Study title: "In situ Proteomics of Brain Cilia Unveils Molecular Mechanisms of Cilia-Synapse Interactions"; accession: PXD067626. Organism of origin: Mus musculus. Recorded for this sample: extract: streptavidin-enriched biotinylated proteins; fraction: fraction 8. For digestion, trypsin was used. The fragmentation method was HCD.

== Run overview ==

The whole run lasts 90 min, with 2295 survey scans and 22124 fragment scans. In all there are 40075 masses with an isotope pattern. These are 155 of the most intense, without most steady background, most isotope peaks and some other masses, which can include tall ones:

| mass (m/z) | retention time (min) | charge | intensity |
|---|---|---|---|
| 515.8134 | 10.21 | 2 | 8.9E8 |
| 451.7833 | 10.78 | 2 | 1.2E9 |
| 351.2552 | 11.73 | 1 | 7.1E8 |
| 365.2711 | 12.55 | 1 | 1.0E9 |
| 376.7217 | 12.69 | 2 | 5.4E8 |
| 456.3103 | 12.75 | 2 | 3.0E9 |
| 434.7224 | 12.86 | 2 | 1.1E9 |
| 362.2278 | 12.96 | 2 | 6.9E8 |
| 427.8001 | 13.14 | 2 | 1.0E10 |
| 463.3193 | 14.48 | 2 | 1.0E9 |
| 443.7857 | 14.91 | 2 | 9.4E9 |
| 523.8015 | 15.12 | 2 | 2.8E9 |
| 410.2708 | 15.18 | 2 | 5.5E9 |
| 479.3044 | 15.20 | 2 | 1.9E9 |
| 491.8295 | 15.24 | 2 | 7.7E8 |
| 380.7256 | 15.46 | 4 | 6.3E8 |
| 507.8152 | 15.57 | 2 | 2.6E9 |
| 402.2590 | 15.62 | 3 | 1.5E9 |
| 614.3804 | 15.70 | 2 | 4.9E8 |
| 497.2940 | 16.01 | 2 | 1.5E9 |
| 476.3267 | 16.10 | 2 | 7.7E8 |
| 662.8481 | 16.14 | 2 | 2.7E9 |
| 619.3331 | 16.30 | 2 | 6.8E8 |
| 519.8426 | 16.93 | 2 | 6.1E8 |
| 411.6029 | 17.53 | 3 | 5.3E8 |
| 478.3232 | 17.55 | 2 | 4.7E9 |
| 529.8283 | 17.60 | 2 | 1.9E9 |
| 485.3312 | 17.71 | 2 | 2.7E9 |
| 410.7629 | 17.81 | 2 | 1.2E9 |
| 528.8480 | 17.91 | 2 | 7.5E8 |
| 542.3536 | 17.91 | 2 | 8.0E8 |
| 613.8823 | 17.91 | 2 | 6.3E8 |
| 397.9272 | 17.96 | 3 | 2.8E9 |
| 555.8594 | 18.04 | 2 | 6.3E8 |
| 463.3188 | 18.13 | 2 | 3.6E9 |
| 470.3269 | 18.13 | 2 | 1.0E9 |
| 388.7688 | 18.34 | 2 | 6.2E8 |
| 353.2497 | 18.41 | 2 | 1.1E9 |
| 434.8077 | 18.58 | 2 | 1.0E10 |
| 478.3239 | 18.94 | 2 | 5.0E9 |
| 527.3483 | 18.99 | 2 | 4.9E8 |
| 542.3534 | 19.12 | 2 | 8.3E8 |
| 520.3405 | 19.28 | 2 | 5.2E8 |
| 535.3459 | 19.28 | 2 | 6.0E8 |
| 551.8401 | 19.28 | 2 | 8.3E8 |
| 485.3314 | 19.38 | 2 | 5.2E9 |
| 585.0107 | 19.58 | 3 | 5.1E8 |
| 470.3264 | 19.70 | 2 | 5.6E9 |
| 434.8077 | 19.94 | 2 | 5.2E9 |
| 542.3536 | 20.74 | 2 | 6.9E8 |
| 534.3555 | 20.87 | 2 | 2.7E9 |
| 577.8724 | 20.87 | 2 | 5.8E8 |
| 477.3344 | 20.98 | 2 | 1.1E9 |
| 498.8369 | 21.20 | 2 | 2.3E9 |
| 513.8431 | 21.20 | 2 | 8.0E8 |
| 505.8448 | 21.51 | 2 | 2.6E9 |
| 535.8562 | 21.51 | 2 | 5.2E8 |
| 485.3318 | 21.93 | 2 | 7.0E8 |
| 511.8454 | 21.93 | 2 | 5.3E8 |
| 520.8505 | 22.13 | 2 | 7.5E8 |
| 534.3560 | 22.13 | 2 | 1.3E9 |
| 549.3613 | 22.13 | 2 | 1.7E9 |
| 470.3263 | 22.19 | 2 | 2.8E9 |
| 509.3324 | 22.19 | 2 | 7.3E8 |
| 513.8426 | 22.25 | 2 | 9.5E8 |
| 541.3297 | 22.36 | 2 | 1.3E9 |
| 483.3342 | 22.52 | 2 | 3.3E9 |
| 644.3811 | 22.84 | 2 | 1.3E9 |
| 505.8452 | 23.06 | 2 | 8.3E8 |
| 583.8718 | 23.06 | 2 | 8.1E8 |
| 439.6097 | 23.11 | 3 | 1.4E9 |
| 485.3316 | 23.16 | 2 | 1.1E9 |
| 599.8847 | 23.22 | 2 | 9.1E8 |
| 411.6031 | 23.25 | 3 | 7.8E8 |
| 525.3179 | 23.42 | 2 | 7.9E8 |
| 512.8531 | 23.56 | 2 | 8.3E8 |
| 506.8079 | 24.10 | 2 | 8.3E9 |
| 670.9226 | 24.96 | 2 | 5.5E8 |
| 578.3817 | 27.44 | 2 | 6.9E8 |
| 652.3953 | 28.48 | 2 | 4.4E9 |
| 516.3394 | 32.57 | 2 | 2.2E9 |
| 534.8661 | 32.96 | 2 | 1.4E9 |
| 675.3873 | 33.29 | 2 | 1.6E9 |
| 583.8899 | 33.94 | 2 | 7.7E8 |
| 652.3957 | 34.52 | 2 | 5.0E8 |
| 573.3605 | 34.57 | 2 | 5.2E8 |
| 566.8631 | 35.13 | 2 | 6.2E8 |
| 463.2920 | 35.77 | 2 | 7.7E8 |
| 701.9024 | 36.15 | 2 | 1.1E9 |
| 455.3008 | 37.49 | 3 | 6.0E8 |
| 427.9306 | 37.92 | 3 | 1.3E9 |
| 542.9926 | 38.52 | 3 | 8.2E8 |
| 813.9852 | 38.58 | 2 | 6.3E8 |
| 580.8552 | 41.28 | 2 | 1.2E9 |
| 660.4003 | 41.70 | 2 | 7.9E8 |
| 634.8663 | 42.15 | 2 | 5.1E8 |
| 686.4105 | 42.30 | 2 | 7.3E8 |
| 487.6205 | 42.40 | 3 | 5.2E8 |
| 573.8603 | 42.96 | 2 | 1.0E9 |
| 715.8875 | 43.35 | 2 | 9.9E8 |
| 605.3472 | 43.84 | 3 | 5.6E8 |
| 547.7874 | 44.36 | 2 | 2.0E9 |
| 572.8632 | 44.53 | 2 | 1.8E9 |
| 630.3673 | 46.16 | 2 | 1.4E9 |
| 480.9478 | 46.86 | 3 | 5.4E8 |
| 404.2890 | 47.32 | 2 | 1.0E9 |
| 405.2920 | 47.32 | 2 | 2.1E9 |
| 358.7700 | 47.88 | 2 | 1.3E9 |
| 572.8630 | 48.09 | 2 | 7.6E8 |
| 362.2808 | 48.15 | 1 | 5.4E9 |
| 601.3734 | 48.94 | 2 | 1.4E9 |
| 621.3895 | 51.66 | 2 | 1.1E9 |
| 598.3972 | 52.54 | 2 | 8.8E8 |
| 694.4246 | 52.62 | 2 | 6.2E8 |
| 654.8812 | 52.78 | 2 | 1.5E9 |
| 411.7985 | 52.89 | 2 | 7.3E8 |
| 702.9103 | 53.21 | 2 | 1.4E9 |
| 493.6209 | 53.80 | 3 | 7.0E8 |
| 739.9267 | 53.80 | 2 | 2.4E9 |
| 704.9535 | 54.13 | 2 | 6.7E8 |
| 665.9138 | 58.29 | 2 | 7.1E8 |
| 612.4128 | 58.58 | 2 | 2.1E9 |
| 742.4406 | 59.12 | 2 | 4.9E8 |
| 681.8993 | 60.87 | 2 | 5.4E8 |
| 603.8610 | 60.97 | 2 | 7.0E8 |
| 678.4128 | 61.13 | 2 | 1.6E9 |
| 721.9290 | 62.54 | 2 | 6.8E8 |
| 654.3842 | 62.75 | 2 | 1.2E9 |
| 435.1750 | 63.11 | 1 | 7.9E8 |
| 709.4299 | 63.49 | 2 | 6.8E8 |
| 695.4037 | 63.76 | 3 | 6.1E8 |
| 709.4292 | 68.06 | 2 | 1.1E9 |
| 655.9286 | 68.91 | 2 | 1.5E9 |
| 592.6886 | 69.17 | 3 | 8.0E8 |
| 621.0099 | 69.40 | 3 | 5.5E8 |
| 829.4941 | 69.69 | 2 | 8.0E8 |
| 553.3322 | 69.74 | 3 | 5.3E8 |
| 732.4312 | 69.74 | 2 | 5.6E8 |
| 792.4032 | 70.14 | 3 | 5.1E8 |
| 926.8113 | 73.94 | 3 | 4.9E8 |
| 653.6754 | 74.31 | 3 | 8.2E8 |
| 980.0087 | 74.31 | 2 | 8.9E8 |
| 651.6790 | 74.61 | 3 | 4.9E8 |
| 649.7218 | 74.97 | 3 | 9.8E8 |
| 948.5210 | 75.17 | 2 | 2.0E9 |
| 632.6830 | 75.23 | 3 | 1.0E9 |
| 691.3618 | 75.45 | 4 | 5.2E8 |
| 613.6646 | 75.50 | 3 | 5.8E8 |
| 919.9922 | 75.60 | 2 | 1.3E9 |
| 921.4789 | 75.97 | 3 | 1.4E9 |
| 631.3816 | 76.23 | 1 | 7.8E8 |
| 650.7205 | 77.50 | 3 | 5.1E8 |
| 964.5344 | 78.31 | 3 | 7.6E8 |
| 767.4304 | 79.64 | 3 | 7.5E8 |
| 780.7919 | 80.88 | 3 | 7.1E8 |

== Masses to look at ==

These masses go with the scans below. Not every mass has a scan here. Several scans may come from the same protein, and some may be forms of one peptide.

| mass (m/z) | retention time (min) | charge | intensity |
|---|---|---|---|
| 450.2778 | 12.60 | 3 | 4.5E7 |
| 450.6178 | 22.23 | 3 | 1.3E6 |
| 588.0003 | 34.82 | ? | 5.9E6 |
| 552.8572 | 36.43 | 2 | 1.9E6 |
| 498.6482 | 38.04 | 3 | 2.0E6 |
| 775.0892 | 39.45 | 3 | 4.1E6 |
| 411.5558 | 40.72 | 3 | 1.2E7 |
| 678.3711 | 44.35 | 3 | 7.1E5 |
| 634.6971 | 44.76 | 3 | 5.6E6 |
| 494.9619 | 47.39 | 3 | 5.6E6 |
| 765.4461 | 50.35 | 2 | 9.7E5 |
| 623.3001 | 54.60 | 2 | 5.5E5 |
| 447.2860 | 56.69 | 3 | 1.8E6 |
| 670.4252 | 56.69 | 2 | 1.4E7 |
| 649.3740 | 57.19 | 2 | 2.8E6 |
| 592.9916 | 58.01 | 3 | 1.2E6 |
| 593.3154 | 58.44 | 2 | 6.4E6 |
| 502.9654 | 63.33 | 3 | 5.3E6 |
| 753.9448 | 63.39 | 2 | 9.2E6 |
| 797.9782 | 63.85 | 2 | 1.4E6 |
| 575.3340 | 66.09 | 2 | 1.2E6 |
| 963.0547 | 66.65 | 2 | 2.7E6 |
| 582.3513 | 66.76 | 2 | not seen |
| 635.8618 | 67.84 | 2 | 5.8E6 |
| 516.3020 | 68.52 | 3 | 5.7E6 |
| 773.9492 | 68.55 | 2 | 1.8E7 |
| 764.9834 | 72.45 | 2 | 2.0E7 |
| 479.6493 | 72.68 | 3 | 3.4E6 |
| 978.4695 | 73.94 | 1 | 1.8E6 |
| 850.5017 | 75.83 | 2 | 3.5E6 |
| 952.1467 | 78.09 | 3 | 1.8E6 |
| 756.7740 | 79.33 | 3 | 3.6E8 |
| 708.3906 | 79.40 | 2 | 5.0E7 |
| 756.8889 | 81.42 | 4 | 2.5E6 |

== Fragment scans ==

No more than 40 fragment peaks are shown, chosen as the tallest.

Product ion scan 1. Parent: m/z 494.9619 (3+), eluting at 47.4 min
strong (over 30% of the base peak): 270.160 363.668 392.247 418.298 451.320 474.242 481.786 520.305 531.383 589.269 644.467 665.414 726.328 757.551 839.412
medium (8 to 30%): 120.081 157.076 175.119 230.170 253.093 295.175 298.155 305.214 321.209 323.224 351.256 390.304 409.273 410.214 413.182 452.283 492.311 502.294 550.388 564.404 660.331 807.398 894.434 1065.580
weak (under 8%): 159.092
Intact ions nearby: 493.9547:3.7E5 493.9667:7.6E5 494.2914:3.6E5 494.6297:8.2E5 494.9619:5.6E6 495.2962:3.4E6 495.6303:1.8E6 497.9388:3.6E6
Peak labels: 175.119 is y1, 474.242 is y4, 589.269 is y5, 726.328 is y6, 363.668 is y6^2+, 839.412 is y7, 1065.580 is y9, 418.298 is b1, 531.383 is b2, 644.467 is b3, 757.551 is b4, 390.304 is a1, 253.093 is internal HD, 305.214 is cleaved tag
Hits:
#1 [+304.2071]-LLIIHDANNR (0.99)

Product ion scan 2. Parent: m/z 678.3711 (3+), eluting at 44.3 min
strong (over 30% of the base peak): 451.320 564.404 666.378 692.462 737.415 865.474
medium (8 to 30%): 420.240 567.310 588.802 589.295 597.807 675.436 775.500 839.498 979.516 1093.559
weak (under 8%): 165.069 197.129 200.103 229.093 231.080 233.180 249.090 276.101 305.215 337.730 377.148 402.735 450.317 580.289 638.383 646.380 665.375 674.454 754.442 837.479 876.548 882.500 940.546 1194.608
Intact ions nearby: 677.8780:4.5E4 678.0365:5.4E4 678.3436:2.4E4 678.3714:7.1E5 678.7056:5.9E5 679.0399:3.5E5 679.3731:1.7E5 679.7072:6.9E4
Peak labels: 451.320 is y1, 564.404 is y2, 692.462 is y3, 839.498 is y4, 940.546 is y5, 420.240 is b1, 567.310 is b2, 666.378 is b3, 737.415 is b4, 865.474 is b5, 979.516 is b6, 1093.559 is b7, 1194.608 is b8, 674.454 is y3-18, 675.436 is y3-17, 775.500 is y4-64, 876.548 is y5-64, 638.383 is a3, 837.479 is a5, 200.103 is internal AQ, 229.093 is internal NN, 231.080 is internal TM[+15.9949]-18, 249.090 is internal TM[+15.9949], 276.101 is internal M[+15.9949]Q, 377.148 is internal TM[+15.9949]Q, 305.215 is cleaved tag
Hits:
#1 [+304.2071]-DFVAQNNTM[+15.9949]QIK[+304.2071] (0.99)

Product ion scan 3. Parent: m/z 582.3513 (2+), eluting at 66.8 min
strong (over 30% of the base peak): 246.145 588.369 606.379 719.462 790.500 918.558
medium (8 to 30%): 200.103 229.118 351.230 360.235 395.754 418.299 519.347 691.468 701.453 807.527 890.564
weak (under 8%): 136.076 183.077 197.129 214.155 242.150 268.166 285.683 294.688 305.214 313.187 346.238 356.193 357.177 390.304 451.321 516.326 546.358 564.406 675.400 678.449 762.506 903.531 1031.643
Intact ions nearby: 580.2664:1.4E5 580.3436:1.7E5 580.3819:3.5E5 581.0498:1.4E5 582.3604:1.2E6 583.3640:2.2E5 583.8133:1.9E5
Peak labels: 246.145 is y2, 418.299 is b1, 519.347 is b2, 606.379 is b3, 719.462 is b4, 790.500 is b5, 918.558 is b6, 1031.643 is b7, 229.118 is y2-17, 356.193 is y3-18, 357.177 is y3-17, 588.369 is b3-18, 701.453 is b4-18, 390.304 is a1, 691.468 is a4, 762.506 is a5, 890.564 is a6, 200.103 is internal AQ, 214.155 is internal QL-28, 242.150 is internal QL, 313.187 is internal LAQ, 305.214 is cleaved tag
Hits:
#1 [+304.2071]-ITSLAQLN (0.99)

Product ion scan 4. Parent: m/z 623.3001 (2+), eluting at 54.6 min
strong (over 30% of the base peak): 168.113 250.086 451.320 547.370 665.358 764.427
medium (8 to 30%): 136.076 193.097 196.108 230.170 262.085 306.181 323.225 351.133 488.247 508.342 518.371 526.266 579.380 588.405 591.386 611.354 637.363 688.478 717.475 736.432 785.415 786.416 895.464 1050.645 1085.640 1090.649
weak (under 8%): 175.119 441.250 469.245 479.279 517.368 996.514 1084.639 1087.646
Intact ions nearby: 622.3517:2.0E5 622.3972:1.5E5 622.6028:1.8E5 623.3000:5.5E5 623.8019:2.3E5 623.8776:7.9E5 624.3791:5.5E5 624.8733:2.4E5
Peak labels: 250.086 is y2, 351.133 is y3, 479.279 is b2, 665.358 is b3, 764.427 is b4, 895.464 is b5, 996.514 is b6, 637.363 is a3, 736.432 is a4
Hits:
#1 [+304.2071]-SSWVMTC[+57.0215]A (0.98)

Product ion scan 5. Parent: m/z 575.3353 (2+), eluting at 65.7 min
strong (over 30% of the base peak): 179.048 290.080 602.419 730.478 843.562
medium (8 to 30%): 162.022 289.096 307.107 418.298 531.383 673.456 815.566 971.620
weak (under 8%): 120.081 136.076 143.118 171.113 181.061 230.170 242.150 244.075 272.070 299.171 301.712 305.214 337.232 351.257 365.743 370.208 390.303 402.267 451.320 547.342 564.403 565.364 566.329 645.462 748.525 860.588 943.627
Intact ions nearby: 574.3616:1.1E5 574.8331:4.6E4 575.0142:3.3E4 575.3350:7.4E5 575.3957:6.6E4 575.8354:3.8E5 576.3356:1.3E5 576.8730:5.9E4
Peak labels: 179.048 is y1, 307.107 is y2, 418.298 is b1, 531.383 is b2, 602.419 is b3, 673.456 is b4, 730.478 is b5, 843.562 is b6, 971.620 is b7, 289.096 is y2-18, 290.080 is y2-17, 390.303 is a1, 645.462 is a4, 815.566 is a6, 943.627 is a7, 566.329 is parent-18^2+, 143.118 is internal GL-28, 171.113 is internal GL, 242.150 is internal LQ, 299.171 is internal GLQ, 370.208 is internal AGLQ, 305.214 is cleaved tag
Hits:
#1 [+304.2071]-LLAAGLQC[+57.0215] (0.99)

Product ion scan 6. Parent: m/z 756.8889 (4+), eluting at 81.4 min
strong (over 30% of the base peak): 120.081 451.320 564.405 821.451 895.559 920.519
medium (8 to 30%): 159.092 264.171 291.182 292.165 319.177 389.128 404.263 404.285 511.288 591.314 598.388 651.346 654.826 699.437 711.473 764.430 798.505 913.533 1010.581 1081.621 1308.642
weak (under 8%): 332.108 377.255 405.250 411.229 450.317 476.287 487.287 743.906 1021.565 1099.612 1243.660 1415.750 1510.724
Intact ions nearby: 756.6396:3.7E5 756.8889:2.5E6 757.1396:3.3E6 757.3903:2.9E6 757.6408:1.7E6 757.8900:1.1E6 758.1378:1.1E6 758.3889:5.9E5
Peak labels: 451.320 is y1, 564.405 is y2, 711.473 is y3, 798.505 is y4, 913.533 is y5, 1099.612 is y6, 1243.660 is y8, 1415.750 is y10, 404.285 is b1, 651.346 is b3, 764.430 is b4, 821.451 is b5, 920.519 is b6, 1021.565 is b7, 1308.642 is b10, 1510.724 is b12, 332.108 is internal TDD, 389.128 is internal TDDG, 120.081 is immonium F, 159.092 is immonium W
Hits:
#1 [+304.2071]-VSC[+57.0215]LGVTDDGMAVATGSWDSFLK[+304.2071] (0.99)

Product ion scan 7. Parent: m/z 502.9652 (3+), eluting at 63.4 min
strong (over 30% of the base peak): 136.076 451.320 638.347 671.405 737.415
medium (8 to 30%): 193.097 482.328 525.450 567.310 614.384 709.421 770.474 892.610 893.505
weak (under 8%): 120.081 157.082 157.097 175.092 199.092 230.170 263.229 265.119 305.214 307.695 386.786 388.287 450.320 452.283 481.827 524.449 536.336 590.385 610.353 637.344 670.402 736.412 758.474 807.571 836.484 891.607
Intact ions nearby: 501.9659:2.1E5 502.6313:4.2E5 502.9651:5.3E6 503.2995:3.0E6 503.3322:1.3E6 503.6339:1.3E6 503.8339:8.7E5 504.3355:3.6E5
Peak labels: 451.320 is y1, 614.384 is y2, 307.695 is y2^2+, 671.405 is y3, 770.474 is y4, 452.283 is b1, 567.310 is b2, 638.347 is b3, 737.415 is b4, 836.484 is b5, 893.505 is b6, 610.353 is a3, 709.421 is a4, 157.097 is internal VG, 120.081 is immonium F, 136.076 is immonium Y, 305.214 is cleaved tag
Hits:
#1 [+304.2071]-FDAVVGYK[+304.2071] (0.99)

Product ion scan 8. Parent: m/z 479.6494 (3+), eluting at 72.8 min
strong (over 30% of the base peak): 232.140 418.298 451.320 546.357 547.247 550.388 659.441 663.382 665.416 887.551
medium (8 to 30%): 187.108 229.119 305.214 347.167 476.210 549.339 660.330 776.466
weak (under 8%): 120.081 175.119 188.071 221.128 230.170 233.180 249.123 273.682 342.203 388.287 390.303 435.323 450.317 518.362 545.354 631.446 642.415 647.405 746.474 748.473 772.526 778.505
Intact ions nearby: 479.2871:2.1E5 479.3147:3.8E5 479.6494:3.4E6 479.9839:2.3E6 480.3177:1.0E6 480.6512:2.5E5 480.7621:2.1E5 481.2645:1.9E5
Peak labels: 451.320 is y1, 550.388 is y2, 665.416 is y3, 778.505 is y4, 418.298 is b1, 546.357 is b2, 659.441 is b3, 772.526 is b4, 887.551 is b5, 647.405 is y3-18, 642.415 is b3-17, 390.303 is a1, 518.362 is a2, 631.446 is a3, 229.119 is internal LD, 342.203 is internal LLD, 305.214 is cleaved tag
Hits:
#1 [+304.2071]-LQLLDVK[+304.2071] (0.99)

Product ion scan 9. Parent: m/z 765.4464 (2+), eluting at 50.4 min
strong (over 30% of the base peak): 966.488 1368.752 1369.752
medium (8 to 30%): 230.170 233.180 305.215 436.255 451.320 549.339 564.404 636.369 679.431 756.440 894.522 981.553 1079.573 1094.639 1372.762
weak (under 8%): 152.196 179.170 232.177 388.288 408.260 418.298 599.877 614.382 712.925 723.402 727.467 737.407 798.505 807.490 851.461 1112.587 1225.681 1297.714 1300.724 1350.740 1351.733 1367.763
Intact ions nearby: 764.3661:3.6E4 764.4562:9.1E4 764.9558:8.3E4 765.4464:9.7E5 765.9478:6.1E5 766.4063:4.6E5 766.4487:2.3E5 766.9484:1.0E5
Peak labels: 451.320 is y1, 564.404 is y2, 679.431 is y3, 807.490 is y4, 894.522 is y5, 981.553 is y6, 1094.639 is y7, 436.255 is b1, 549.339 is b2, 636.369 is b3, 723.402 is b4, 851.461 is b5, 966.488 is b6, 1079.573 is b7, 408.260 is a1, 756.440 is parent-18^2+, 305.215 is cleaved tag
Hits:
#1 [+304.2071]-MLSSQDIK[+304.2071] (0.50)
#2 [+304.2071]-MLSSQDLK[+304.2071] (0.50)

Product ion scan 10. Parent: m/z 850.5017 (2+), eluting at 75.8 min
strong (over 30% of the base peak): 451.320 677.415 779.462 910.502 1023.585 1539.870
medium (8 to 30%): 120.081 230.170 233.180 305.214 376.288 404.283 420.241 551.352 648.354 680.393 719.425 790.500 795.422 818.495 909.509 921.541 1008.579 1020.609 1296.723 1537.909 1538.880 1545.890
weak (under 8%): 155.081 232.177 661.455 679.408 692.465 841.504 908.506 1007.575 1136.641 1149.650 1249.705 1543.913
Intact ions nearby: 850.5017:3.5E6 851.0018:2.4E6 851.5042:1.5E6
Peak labels: 451.320 is y1, 677.415 is y3, 790.500 is y4, 921.541 is y5, 1020.609 is y6, 1149.650 is y7, 1296.723 is y8, 404.283 is b1, 551.352 is b2, 680.393 is b3, 779.462 is b4, 910.502 is b5, 1023.585 is b6, 376.288 is a1, 841.504 is parent-18^2+, 120.081 is immonium F, 305.214 is cleaved tag
Hits:
#1 [+304.2071]-VFEVMLPEK[+304.2071] (0.99)

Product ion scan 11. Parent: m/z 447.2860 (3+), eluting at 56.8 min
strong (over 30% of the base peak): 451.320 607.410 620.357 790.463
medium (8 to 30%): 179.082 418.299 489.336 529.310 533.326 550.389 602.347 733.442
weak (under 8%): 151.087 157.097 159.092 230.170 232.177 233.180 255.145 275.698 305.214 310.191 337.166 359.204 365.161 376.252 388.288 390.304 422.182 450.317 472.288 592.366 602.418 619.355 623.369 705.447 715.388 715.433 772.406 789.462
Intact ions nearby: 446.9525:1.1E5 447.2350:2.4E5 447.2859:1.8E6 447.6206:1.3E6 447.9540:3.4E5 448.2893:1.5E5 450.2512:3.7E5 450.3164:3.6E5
Peak labels: 451.320 is y1, 550.389 is y2, 275.698 is y2^2+, 607.410 is y3, 418.299 is b1, 533.326 is b2, 620.357 is b3, 733.442 is b4, 790.463 is b5, 602.347 is b3-18, 715.433 is b4-18, 390.304 is a1, 592.366 is a3, 705.447 is a4, 157.097 is internal GV, 305.214 is cleaved tag
Hits:
#1 [+304.2071]-LDSLGVK[+304.2071] (0.95)

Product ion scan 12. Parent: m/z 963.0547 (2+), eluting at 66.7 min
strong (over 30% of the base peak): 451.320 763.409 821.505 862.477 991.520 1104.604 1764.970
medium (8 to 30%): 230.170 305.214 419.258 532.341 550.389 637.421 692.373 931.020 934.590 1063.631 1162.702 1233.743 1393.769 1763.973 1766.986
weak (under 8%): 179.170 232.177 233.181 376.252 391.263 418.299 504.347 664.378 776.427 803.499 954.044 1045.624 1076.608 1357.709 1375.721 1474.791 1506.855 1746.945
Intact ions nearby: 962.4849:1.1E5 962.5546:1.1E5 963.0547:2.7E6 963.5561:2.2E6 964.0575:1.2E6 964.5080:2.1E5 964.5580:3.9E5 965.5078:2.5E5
Peak labels: 451.320 is y1, 550.389 is y2, 637.421 is y3, 821.505 is y5, 934.590 is y6, 1063.631 is y7, 1162.702 is y8, 1233.743 is y9, 1393.769 is y10, 1506.855 is y11, 419.258 is b1, 532.341 is b2, 692.373 is b3, 763.409 is b4, 862.477 is b5, 991.520 is b6, 1104.604 is b7, 1375.721 is b10, 1474.791 is b11, 803.499 is y5-18, 1045.624 is y7-18, 1357.709 is b10-18, 391.263 is a1, 504.347 is a2, 664.378 is a3, 1076.608 is a7, 954.044 is parent-18^2+, 305.214 is cleaved tag
Hits:
#1 [+304.2071]-NLC[+57.0215]AVELPSSVK[+304.2071] (0.99)

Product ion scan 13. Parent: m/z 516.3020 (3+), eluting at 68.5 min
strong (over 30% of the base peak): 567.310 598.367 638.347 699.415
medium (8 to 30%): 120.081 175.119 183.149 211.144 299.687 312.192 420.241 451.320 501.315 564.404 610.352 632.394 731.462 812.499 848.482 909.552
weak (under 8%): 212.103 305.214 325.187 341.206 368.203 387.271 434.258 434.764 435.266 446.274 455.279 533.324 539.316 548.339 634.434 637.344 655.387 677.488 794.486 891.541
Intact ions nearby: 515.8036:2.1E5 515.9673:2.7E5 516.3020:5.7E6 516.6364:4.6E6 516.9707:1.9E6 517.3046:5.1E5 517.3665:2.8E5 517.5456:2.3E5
Peak labels: 175.119 is y1, 387.271 is y3, 501.315 is y4, 598.367 is y5, 299.687 is y5^2+, 699.415 is y6, 812.499 is y7, 909.552 is y8, 455.279 is y8^2+, 420.241 is b1, 567.310 is b2, 638.347 is b3, 848.482 is b5, 341.206 is y6-18^2+, 794.486 is y7-18, 891.541 is y8-18, 446.274 is y8-18^2+, 539.316 is a2, 610.352 is a3, 183.149 is internal PL-28, 211.144 is internal PL, 212.103 is internal PN, 312.192 is internal PLT, 325.187 is internal PNI, 120.081 is immonium F, 305.214 is cleaved tag
Hits:
#1 [+304.2071]-DFAPLTPNIVR (0.99)

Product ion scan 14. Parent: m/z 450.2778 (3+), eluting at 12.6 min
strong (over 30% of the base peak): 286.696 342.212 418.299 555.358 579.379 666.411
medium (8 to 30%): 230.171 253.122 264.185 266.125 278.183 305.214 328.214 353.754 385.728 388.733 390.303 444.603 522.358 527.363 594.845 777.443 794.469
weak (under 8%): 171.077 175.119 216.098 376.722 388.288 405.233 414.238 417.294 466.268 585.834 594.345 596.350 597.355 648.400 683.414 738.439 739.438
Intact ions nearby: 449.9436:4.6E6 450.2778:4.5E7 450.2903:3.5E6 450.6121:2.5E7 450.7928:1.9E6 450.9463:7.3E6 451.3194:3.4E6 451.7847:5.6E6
Peak labels: 522.358 is y2, 579.379 is y3, 666.411 is y4, 794.469 is y5, 466.268 is y6^2+, 418.299 is b1, 555.358 is b2, 278.183 is b2^2+, 683.414 is b3, 342.212 is b3^2+, 385.728 is b4^2+, 414.238 is b5^2+, 648.400 is y4-18, 777.443 is y5-17, 388.733 is y5-18^2+, 376.722 is b4-18^2+, 405.233 is b5-18^2+, 390.303 is a1, 527.363 is a2, 444.603 is parent-17^3+, 216.098 is internal QS, 266.125 is internal HQ, 305.214 is cleaved tag
Hits:
#1 [+304.2071]-IHQSGAK[+304.2071] (0.99)

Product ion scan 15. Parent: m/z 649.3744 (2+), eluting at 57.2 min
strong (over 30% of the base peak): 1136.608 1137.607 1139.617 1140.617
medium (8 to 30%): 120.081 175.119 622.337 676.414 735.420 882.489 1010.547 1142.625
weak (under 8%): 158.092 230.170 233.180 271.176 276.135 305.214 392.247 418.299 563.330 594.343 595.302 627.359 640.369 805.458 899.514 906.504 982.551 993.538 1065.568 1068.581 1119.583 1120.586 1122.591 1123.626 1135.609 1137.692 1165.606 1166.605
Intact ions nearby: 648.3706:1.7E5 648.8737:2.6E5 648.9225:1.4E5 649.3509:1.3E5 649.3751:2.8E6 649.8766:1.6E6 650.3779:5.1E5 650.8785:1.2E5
Peak labels: 175.119 is y1, 563.330 is y4, 676.414 is y5, 805.458 is y6, 906.504 is y7, 392.247 is b1, 622.337 is b3, 735.420 is b4, 882.489 is b5, 1010.547 is b6, 1123.626 is b7, 158.092 is y1-17, 271.176 is y2-17, 594.343 is a3, 982.551 is a6, 640.369 is parent-18^2+, 120.081 is immonium F, 305.214 is cleaved tag
Hits:
#1 [+304.2071]-STELFQLR (0.99)

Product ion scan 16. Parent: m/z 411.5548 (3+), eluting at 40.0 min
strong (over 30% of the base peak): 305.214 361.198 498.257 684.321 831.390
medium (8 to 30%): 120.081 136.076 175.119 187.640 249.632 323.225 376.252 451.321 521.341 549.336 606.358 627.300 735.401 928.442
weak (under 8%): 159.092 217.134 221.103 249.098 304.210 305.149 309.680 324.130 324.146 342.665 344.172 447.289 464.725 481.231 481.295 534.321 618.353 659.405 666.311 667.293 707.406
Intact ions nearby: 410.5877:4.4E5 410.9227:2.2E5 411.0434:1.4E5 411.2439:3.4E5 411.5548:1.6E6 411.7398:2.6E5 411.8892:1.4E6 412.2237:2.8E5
Peak labels: 175.119 is y1, 361.198 is y2, 498.257 is y3, 249.632 is y3^2+, 627.300 is y4, 684.321 is y5, 342.665 is y5^2+, 831.390 is y6, 549.336 is b2, 606.358 is b3, 735.401 is b4, 344.172 is y2-17, 481.231 is y3-17, 305.149 is y4-18^2+, 666.311 is y5-18, 667.293 is y5-17, 521.341 is a2, 707.406 is a4, 324.130 is internal GEH, 324.146 is internal HW, 120.081 is immonium F, 159.092 is immonium W, 305.214 is cleaved tag
Hits:
#1 [+304.2071]-PFGEHWR (0.99)

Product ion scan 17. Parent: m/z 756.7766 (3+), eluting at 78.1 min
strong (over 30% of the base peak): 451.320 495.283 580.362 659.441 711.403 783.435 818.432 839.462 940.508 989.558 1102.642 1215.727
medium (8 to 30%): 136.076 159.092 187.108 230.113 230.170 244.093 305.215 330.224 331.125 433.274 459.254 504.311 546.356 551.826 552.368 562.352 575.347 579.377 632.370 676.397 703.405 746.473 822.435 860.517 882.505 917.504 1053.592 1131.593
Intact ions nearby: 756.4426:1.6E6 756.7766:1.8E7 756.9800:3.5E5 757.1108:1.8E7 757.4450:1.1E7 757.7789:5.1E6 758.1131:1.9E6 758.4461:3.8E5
Peak labels: 451.320 is y1, 580.362 is y2, 711.403 is y3, 839.462 is y4, 940.508 is y5, 1053.592 is y6, 433.274 is b1, 546.356 is b2, 659.441 is b3, 746.473 is b4, 860.517 is b5, 989.558 is b6, 1102.642 is b7, 1215.727 is b8, 562.352 is y2-18, 822.435 is y4-17, 230.113 is internal TQ, 244.093 is internal NE, 331.125 is internal SNE, 305.215 is cleaved tag
Hits:
#1 [+304.2071]-QLLSNELLLTQMEK[+304.2071] (0.99)

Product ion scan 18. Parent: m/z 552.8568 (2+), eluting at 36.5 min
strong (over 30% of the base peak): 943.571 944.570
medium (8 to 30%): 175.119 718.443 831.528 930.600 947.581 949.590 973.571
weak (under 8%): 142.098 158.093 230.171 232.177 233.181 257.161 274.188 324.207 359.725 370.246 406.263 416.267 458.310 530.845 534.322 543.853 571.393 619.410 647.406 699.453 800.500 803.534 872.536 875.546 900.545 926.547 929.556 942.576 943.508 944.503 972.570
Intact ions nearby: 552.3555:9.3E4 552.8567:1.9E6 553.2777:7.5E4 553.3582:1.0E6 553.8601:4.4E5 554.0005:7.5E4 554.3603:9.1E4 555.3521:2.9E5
Peak labels: 175.119 is y1, 274.188 is y2, 458.310 is y4, 571.393 is y5, 699.453 is y6, 406.263 is b1, 534.322 is b2, 647.406 is b3, 718.443 is b4, 831.528 is b5, 930.600 is b6, 158.093 is y1-17, 257.161 is y2-17, 370.246 is y3-17, 619.410 is a3, 803.534 is a5, 543.853 is parent-18^2+
Hits:
#1 [+304.2071]-TQIAIVR (0.99)

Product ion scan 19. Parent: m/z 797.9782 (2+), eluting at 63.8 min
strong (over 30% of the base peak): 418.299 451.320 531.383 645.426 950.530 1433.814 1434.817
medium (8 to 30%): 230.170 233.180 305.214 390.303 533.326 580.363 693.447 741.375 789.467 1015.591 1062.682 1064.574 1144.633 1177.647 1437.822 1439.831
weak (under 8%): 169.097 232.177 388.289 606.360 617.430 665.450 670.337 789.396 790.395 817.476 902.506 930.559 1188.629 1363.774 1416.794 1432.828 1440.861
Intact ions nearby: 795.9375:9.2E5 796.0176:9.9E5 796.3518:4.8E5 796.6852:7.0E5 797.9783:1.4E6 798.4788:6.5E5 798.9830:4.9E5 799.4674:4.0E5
Peak labels: 451.320 is y1, 580.363 is y2, 693.447 is y3, 950.530 is y5, 1064.574 is y6, 1177.647 is y7, 418.299 is b1, 531.383 is b2, 645.426 is b3, 902.506 is b5, 1015.591 is b6, 1144.633 is b7, 390.303 is a1, 617.430 is a3, 789.467 is parent-17^2+, 305.214 is cleaved tag
Hits:
#1 [+304.2071]-LLNPC[+57.0215]LEK[+304.2071] (0.99)

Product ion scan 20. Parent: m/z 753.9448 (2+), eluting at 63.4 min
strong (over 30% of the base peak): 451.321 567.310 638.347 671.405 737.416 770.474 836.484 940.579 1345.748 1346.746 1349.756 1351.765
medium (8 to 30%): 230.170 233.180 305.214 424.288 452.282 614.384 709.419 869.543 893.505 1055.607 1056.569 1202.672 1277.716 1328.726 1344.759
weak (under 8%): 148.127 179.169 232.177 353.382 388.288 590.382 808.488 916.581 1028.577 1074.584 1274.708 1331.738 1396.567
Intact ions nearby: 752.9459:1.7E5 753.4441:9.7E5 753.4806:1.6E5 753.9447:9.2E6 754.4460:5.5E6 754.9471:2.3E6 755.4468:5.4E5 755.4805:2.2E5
The same neutral mass as scan 7, at another charge and at about the same time. Recurring here: scan 7's b3, b4, b5, b6, y1, y2, y3 and y4.
Peak labels: 451.321 is y1, 614.384 is y2, 671.405 is y3, 770.474 is y4, 869.543 is y5, 940.579 is y6, 1055.607 is y7, 452.282 is b1, 567.310 is b2, 638.347 is b3, 737.416 is b4, 836.484 is b5, 893.505 is b6, 1056.569 is b7, 424.288 is a1, 709.419 is a4, 808.488 is a5, 1028.577 is a7, 305.214 is cleaved tag
Hits:
#1 [+304.2071]-FDAVVGYK[+304.2071] (0.99)

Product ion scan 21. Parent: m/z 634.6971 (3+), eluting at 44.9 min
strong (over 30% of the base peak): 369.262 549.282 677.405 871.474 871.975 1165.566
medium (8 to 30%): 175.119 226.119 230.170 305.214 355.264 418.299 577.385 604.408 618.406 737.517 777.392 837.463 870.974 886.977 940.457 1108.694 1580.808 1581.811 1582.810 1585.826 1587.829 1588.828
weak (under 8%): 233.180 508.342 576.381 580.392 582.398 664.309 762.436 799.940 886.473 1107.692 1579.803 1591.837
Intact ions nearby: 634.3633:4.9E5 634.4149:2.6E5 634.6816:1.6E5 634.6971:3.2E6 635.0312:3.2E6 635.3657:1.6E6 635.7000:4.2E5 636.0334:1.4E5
Peak labels: 175.119 is y1, 549.282 is y4, 664.309 is y5, 777.392 is y6, 940.457 is y7, 1165.566 is y9, 737.517 is b1, 369.262 is b1^2+, 677.405 is b6^2+, 305.214 is cleaved tag
Hits:
#1 [+304.2071]-K[+304.2071]PQYLDTC[+57.0215]IR (0.99)

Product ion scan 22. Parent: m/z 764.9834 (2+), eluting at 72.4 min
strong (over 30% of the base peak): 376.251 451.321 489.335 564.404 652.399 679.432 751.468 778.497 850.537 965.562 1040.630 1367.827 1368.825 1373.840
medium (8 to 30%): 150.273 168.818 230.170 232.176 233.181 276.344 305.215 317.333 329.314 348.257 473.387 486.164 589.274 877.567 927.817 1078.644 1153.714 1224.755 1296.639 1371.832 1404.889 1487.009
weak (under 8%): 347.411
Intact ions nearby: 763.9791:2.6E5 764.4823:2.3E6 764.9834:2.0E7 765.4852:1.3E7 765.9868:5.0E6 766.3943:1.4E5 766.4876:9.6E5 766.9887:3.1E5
Peak labels: 451.321 is y1, 564.404 is y2, 679.432 is y3, 778.497 is y4, 877.567 is y5, 1040.630 is y6, 1153.714 is y7, 376.251 is b1, 489.335 is b2, 652.399 is b3, 751.468 is b4, 850.537 is b5, 965.562 is b6, 1078.644 is b7, 348.257 is a1, 305.215 is cleaved tag
Hits:
#1 [+304.2071]-ALYVVDLK[+304.2071] (0.99)

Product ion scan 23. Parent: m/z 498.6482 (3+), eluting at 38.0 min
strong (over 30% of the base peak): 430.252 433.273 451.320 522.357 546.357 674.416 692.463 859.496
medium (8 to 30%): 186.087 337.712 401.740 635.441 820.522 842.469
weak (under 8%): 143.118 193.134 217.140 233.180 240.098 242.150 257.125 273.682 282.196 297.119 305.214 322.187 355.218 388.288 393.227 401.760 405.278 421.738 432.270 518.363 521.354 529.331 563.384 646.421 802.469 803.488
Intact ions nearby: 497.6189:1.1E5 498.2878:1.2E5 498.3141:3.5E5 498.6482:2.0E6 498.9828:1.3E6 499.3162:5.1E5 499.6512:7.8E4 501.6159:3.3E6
Peak labels: 451.320 is y1, 522.357 is y2, 635.441 is y3, 692.463 is y4, 820.522 is y5, 433.273 is b1, 546.357 is b2, 674.416 is b3, 802.469 is b4, 859.496 is b5, 803.488 is y5-17, 529.331 is b2-17, 842.469 is b5-17, 405.278 is a1, 518.363 is a2, 646.421 is a3, 186.087 is internal QG, 242.150 is internal LQ, 257.125 is internal QQ, 305.214 is cleaved tag
Hits:
#1 [+304.2071]-QLQQGLAK[+304.2071] (0.99)

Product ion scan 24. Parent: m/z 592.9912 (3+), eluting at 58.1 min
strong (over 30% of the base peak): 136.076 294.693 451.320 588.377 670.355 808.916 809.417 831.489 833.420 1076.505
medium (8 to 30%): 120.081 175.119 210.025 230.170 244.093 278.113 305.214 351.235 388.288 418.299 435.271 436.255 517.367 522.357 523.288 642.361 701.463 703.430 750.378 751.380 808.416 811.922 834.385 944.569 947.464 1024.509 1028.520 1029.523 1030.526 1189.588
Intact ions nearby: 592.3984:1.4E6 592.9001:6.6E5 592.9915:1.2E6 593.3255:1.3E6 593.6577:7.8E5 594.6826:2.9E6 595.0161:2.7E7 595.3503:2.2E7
Peak labels: 451.320 is y1, 588.377 is y2, 294.693 is y2^2+, 701.463 is y3, 351.235 is y3^2+, 436.255 is b1, 523.288 is b2, 670.355 is b3, 833.420 is b4, 947.464 is b5, 1076.505 is b6, 1189.588 is b7, 642.361 is a3, 244.093 is internal NE, 278.113 is internal YN, 120.081 is immonium F, 136.076 is immonium Y, 305.214 is cleaved tag
Hits:
#1 [+304.2071]-MSFYNELHK[+304.2071] (0.99)

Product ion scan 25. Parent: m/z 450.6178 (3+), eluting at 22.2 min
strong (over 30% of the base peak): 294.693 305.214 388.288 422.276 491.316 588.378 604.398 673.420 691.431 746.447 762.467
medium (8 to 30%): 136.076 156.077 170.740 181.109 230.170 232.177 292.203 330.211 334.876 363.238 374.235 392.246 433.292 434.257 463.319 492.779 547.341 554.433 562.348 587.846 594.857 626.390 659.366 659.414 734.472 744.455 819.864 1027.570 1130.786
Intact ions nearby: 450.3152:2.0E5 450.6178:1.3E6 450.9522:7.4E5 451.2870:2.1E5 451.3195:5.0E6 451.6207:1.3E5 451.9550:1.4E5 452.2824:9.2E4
Peak labels: 588.378 is y2, 294.693 is y2^2+, 659.414 is y3, 330.211 is y3^2+, 746.447 is y4, 392.246 is b1, 491.316 is b2, 604.398 is b3, 691.431 is b4, 762.467 is b5, 673.420 is b4-18, 744.455 is b5-18, 463.319 is a2, 734.472 is a5, 305.214 is cleaved tag
Hits:
#1 [+304.2071]-SVISAHK[+304.2071] (0.95)

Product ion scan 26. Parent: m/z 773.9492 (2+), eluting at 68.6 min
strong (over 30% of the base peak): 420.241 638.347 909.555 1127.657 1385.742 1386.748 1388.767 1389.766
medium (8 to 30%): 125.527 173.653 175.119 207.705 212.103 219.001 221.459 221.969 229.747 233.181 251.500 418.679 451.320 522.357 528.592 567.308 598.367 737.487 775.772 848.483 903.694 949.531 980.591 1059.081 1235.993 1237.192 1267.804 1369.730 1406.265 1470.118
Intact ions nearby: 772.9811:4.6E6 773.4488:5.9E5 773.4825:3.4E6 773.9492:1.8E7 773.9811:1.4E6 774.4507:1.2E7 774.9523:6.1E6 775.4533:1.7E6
Same neutral mass as scan 13, in a different charge state and at about the same time. Recurring here: scan 13's b1, b2, b3, b5, y1, y5 and y8.
Peak labels: 175.119 is y1, 598.367 is y5, 909.555 is y8, 980.591 is y9, 1127.657 is y10, 420.241 is b1, 567.308 is b2, 638.347 is b3, 848.483 is b5, 949.531 is b6
Hits:
#1 [+304.2071]-DFAPLTPNIVR (0.99)

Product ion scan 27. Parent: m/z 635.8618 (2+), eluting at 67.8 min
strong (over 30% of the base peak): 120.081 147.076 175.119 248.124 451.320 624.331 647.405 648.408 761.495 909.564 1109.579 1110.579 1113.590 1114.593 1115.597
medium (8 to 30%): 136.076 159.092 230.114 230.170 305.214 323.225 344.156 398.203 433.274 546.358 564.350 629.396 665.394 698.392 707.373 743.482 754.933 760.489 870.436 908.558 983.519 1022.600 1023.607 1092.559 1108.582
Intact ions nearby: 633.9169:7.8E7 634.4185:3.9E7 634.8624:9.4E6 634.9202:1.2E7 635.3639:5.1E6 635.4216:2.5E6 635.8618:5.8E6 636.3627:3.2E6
Peak labels: 175.119 is y1, 564.350 is y4, 707.373 is b3, 870.436 is b4, 983.519 is b5, 136.076 is immonium Y, 305.214 is cleaved tag
Hits:
#1 [+304.2071]-C[+57.0215]LEYLLR (0.90)

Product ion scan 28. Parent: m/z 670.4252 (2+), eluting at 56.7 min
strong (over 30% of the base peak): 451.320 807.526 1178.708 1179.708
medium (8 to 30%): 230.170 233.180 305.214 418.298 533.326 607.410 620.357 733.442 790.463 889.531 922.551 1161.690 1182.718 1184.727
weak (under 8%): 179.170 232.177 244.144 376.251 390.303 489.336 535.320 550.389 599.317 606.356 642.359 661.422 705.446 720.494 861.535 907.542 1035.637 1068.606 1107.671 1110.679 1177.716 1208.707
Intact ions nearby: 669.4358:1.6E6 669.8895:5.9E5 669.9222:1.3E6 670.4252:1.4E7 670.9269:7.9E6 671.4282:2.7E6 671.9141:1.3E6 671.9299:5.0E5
Same neutral mass as scan 11, in a different charge state and at about the same time. Recurring here: that scan's b1, b2, b3, b4, b5, y1, y2 and y3.
Peak labels: 451.320 is y1, 550.389 is y2, 607.410 is y3, 720.494 is y4, 807.526 is y5, 922.551 is y6, 418.298 is b1, 533.326 is b2, 620.357 is b3, 733.442 is b4, 790.463 is b5, 889.531 is b6, 390.303 is a1, 705.446 is a4, 861.535 is a6, 661.422 is parent-18^2+, 305.214 is cleaved tag
Hits:
#1 [+304.2071]-LDSLGVK[+304.2071] (0.99)

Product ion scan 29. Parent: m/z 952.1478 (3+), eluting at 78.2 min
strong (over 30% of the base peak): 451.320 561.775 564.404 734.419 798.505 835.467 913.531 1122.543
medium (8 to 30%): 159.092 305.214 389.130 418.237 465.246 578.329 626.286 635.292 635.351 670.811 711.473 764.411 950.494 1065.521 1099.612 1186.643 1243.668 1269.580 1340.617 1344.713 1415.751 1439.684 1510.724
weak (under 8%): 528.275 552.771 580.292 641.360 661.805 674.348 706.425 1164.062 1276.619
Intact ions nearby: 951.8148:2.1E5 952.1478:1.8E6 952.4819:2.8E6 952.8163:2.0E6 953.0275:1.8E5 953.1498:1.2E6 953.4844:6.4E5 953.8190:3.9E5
Compared with scan 6, the neutral mass is about 170.10 Da lighter. The peaks in common include that scan's y1, y2, y3, y4, y5, y6, y8 and y10. Moved by the same mass: that scan's b12 to 1340.617 (b10 here).
Peak labels: 451.320 is y1, 564.404 is y2, 711.473 is y3, 798.505 is y4, 913.531 is y5, 1099.612 is y6, 1186.643 is y7, 1243.668 is y8, 1344.713 is y9, 1415.751 is y10, 465.246 is b1, 578.329 is b2, 635.351 is b3, 734.419 is b4, 835.467 is b5, 950.494 is b6, 1065.521 is b7, 1122.543 is b8, 1269.580 is b9, 1340.617 is b10, 1439.684 is b11, 1510.724 is b12, 1276.619 is b10-64, 706.425 is a4, 389.130 is internal TDDG, 159.092 is immonium W, 305.214 is cleaved tag
Hits:
#1 [+304.2071]-C[+57.0215]LGVTDDGM[+15.9949]AVATGSWDSFLK[+304.2071] (0.99)

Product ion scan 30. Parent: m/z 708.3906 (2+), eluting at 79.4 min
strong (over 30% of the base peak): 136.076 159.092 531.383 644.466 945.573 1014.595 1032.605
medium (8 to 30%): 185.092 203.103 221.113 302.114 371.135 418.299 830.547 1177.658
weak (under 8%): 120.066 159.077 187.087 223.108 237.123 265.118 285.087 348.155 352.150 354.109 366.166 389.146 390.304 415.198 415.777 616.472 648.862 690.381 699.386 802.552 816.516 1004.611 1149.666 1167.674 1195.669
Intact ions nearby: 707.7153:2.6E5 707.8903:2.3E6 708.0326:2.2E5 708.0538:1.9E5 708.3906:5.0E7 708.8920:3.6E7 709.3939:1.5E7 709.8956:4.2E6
Peak labels: 120.066 is y1, 221.113 is y2, 418.299 is b1, 531.383 is b2, 644.466 is b3, 830.547 is b4, 945.573 is b5, 1032.605 is b6, 1195.669 is b7, 203.103 is y2-18, 366.166 is y3-18, 1014.595 is b6-18, 1177.658 is b7-18, 390.304 is a1, 616.472 is a3, 802.552 is a4, 1004.611 is a6, 1167.674 is a7, 699.386 is parent-18^2+, 237.123 is internal YT-28, 265.118 is internal YT, 302.114 is internal WD, 352.150 is internal SYT, 371.135 is internal WDS-18, 389.146 is internal WDS, 415.198 is internal IWD, 136.076 is immonium Y, 159.092 is immonium W
Hits:
#1 [+304.2071]-LIIWDSYTT (0.99)

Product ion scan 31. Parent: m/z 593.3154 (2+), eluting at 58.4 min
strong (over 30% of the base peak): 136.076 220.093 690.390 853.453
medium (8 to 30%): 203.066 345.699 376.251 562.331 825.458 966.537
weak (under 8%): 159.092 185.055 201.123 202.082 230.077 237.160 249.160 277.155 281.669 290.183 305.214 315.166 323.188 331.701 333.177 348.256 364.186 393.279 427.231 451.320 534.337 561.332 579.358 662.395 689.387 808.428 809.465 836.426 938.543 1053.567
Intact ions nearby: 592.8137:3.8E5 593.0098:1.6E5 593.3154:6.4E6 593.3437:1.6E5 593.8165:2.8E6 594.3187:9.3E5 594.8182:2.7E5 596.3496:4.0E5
Peak labels: 220.093 is y2, 333.177 is y3, 376.251 is b1, 562.331 is b2, 690.390 is b3, 853.453 is b4, 966.537 is b5, 1053.567 is b6, 202.082 is y2-18, 203.066 is y2-17, 315.166 is y3-18, 836.426 is b4-17, 348.256 is a1, 534.337 is a2, 662.395 is a3, 825.458 is a4, 938.543 is a5, 201.123 is internal LS, 249.160 is internal YL-28, 277.155 is internal YL, 364.186 is internal YLS, 136.076 is immonium Y, 159.092 is immonium W, 305.214 is cleaved tag
Hits:
#1 [+304.2071]-AWQYLSN (0.99)

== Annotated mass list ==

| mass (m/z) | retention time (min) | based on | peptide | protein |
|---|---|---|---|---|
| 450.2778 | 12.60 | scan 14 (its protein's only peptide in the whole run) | [+304.2071]-IHQSGAK[+304.2071] | Cct7 (rests on one peptide) |
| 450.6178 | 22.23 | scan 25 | [+304.2071]-SVISAHK[+304.2071] | Sacs |
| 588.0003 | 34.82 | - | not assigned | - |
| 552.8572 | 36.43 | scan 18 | [+304.2071]-TQIAIVR | Xpo5 |
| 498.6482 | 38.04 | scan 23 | [+304.2071]-QLQQGLAK[+304.2071] | Trrap |
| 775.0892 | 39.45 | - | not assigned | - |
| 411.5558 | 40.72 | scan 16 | [+304.2071]-PFGEHWR | Sdha |
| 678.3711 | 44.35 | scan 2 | [+304.2071]-DFVAQNNTM[+15.9949]QIK[+304.2071] | Vac14 |
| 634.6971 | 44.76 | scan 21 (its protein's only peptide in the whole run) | [+304.2071]-K[+304.2071]PQYLDTC[+57.0215]IR | Lancl3 (rests on one peptide) |
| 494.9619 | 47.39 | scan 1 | [+304.2071]-LLIIHDANNR | Sacs |
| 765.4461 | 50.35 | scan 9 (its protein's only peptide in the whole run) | [+304.2071]-MLSSQDIK[+304.2071] (I or L uncertain) | Trip12 (or a close relative) (rests on one peptide) |
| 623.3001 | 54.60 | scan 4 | [+304.2071]-SSWVMTC[+57.0215]A | Gnb2 (or a close relative) |
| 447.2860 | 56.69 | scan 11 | [+304.2071]-LDSLGVK[+304.2071] | Sacs |
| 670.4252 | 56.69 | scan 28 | [+304.2071]-LDSLGVK[+304.2071] | Sacs |
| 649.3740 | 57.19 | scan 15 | [+304.2071]-STELFQLR | Vac14 |
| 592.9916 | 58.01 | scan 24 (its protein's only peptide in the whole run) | [+304.2071]-MSFYNELHK[+304.2071] | Nup188 (rests on one peptide) |
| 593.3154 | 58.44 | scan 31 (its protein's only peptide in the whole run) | [+304.2071]-AWQYLSN | Tbc1d10b (rests on one peptide) |
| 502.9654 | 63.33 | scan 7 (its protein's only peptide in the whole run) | [+304.2071]-FDAVVGYK[+304.2071] | Hsd17b11 (rests on one peptide) |
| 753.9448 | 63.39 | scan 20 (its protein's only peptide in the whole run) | [+304.2071]-FDAVVGYK[+304.2071] | Hsd17b11 (rests on one peptide) |
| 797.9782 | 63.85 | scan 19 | [+304.2071]-LLNPC[+57.0215]LEK[+304.2071] | Trrap |
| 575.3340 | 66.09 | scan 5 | [+304.2071]-LLAAGLQC[+57.0215] | Csad |
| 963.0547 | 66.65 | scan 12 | [+304.2071]-NLC[+57.0215]AVELPSSVK[+304.2071] | Sacs |
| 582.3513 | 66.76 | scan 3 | [+304.2071]-ITSLAQLN | Gatd3 |
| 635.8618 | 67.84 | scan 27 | [+304.2071]-C[+57.0215]LEYLLR | Ankrd28 |
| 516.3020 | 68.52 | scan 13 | [+304.2071]-DFAPLTPNIVR | Vac14 |
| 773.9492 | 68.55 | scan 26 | [+304.2071]-DFAPLTPNIVR | Vac14 |
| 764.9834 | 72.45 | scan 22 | [+304.2071]-ALYVVDLK[+304.2071] | Uggt1 |
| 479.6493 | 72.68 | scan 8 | [+304.2071]-LQLLDVK[+304.2071] | Vac14 |
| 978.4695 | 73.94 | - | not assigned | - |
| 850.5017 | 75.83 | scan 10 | [+304.2071]-VFEVMLPEK[+304.2071] | Sacs |
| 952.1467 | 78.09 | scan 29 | [+304.2071]-C[+57.0215]LGVTDDGM[+15.9949]AVATGSWDSFLK[+304.2071] | Gnb2 (or a close relative) |
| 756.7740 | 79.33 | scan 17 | [+304.2071]-QLLSNELLLTQMEK[+304.2071] | Xpo5 |
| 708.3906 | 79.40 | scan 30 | [+304.2071]-LIIWDSYTT | Gnb2 (or a close relative) |
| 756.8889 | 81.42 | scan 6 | [+304.2071]-VSC[+57.0215]LGVTDDGMAVATGSWDSFLK[+304.2071] | Gnb2 (or a close relative) |

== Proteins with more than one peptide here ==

- Scans 1, 10, 11, 12, 25 and 28: 5 peptides of Sacsin (Sacs, Q9JLC8). These scans cover residues 2025-2036, 2837-2843, 3526-3535, 3549-3557 and 4138-4144 of its 4582 residues.
- Scans 2, 8, 13, 15 and 26: 4 peptides of Protein VAC14 homolog (Vac14, Q80WQ2). These scans cover residues 6-16, 39-50, 596-603 and 682-688 of its 782 residues.
- Scans 4, 6, 29 and 30: 4 peptides of Guanine nucleotide-binding protein G(I)/G(S)/G(T) subunit beta-2 (Gnb2, P62880). These scans cover residues 79-87, 97-104 and 315-337 of its 340 residues. Each could also come from a close relative.
- Scans 17 and 18: 2 peptides of Exportin-5 (Xpo5, Q924C1). These scans cover residues 58-64 and 632-645 of its 1204 residues.
- Scans 19 and 23: 2 peptides of Transformation/transcription domain-associated protein (Trrap, A0A1D5RLL4). These scans cover residues 3339-3346 and 3551-3558 of its 3859 residues.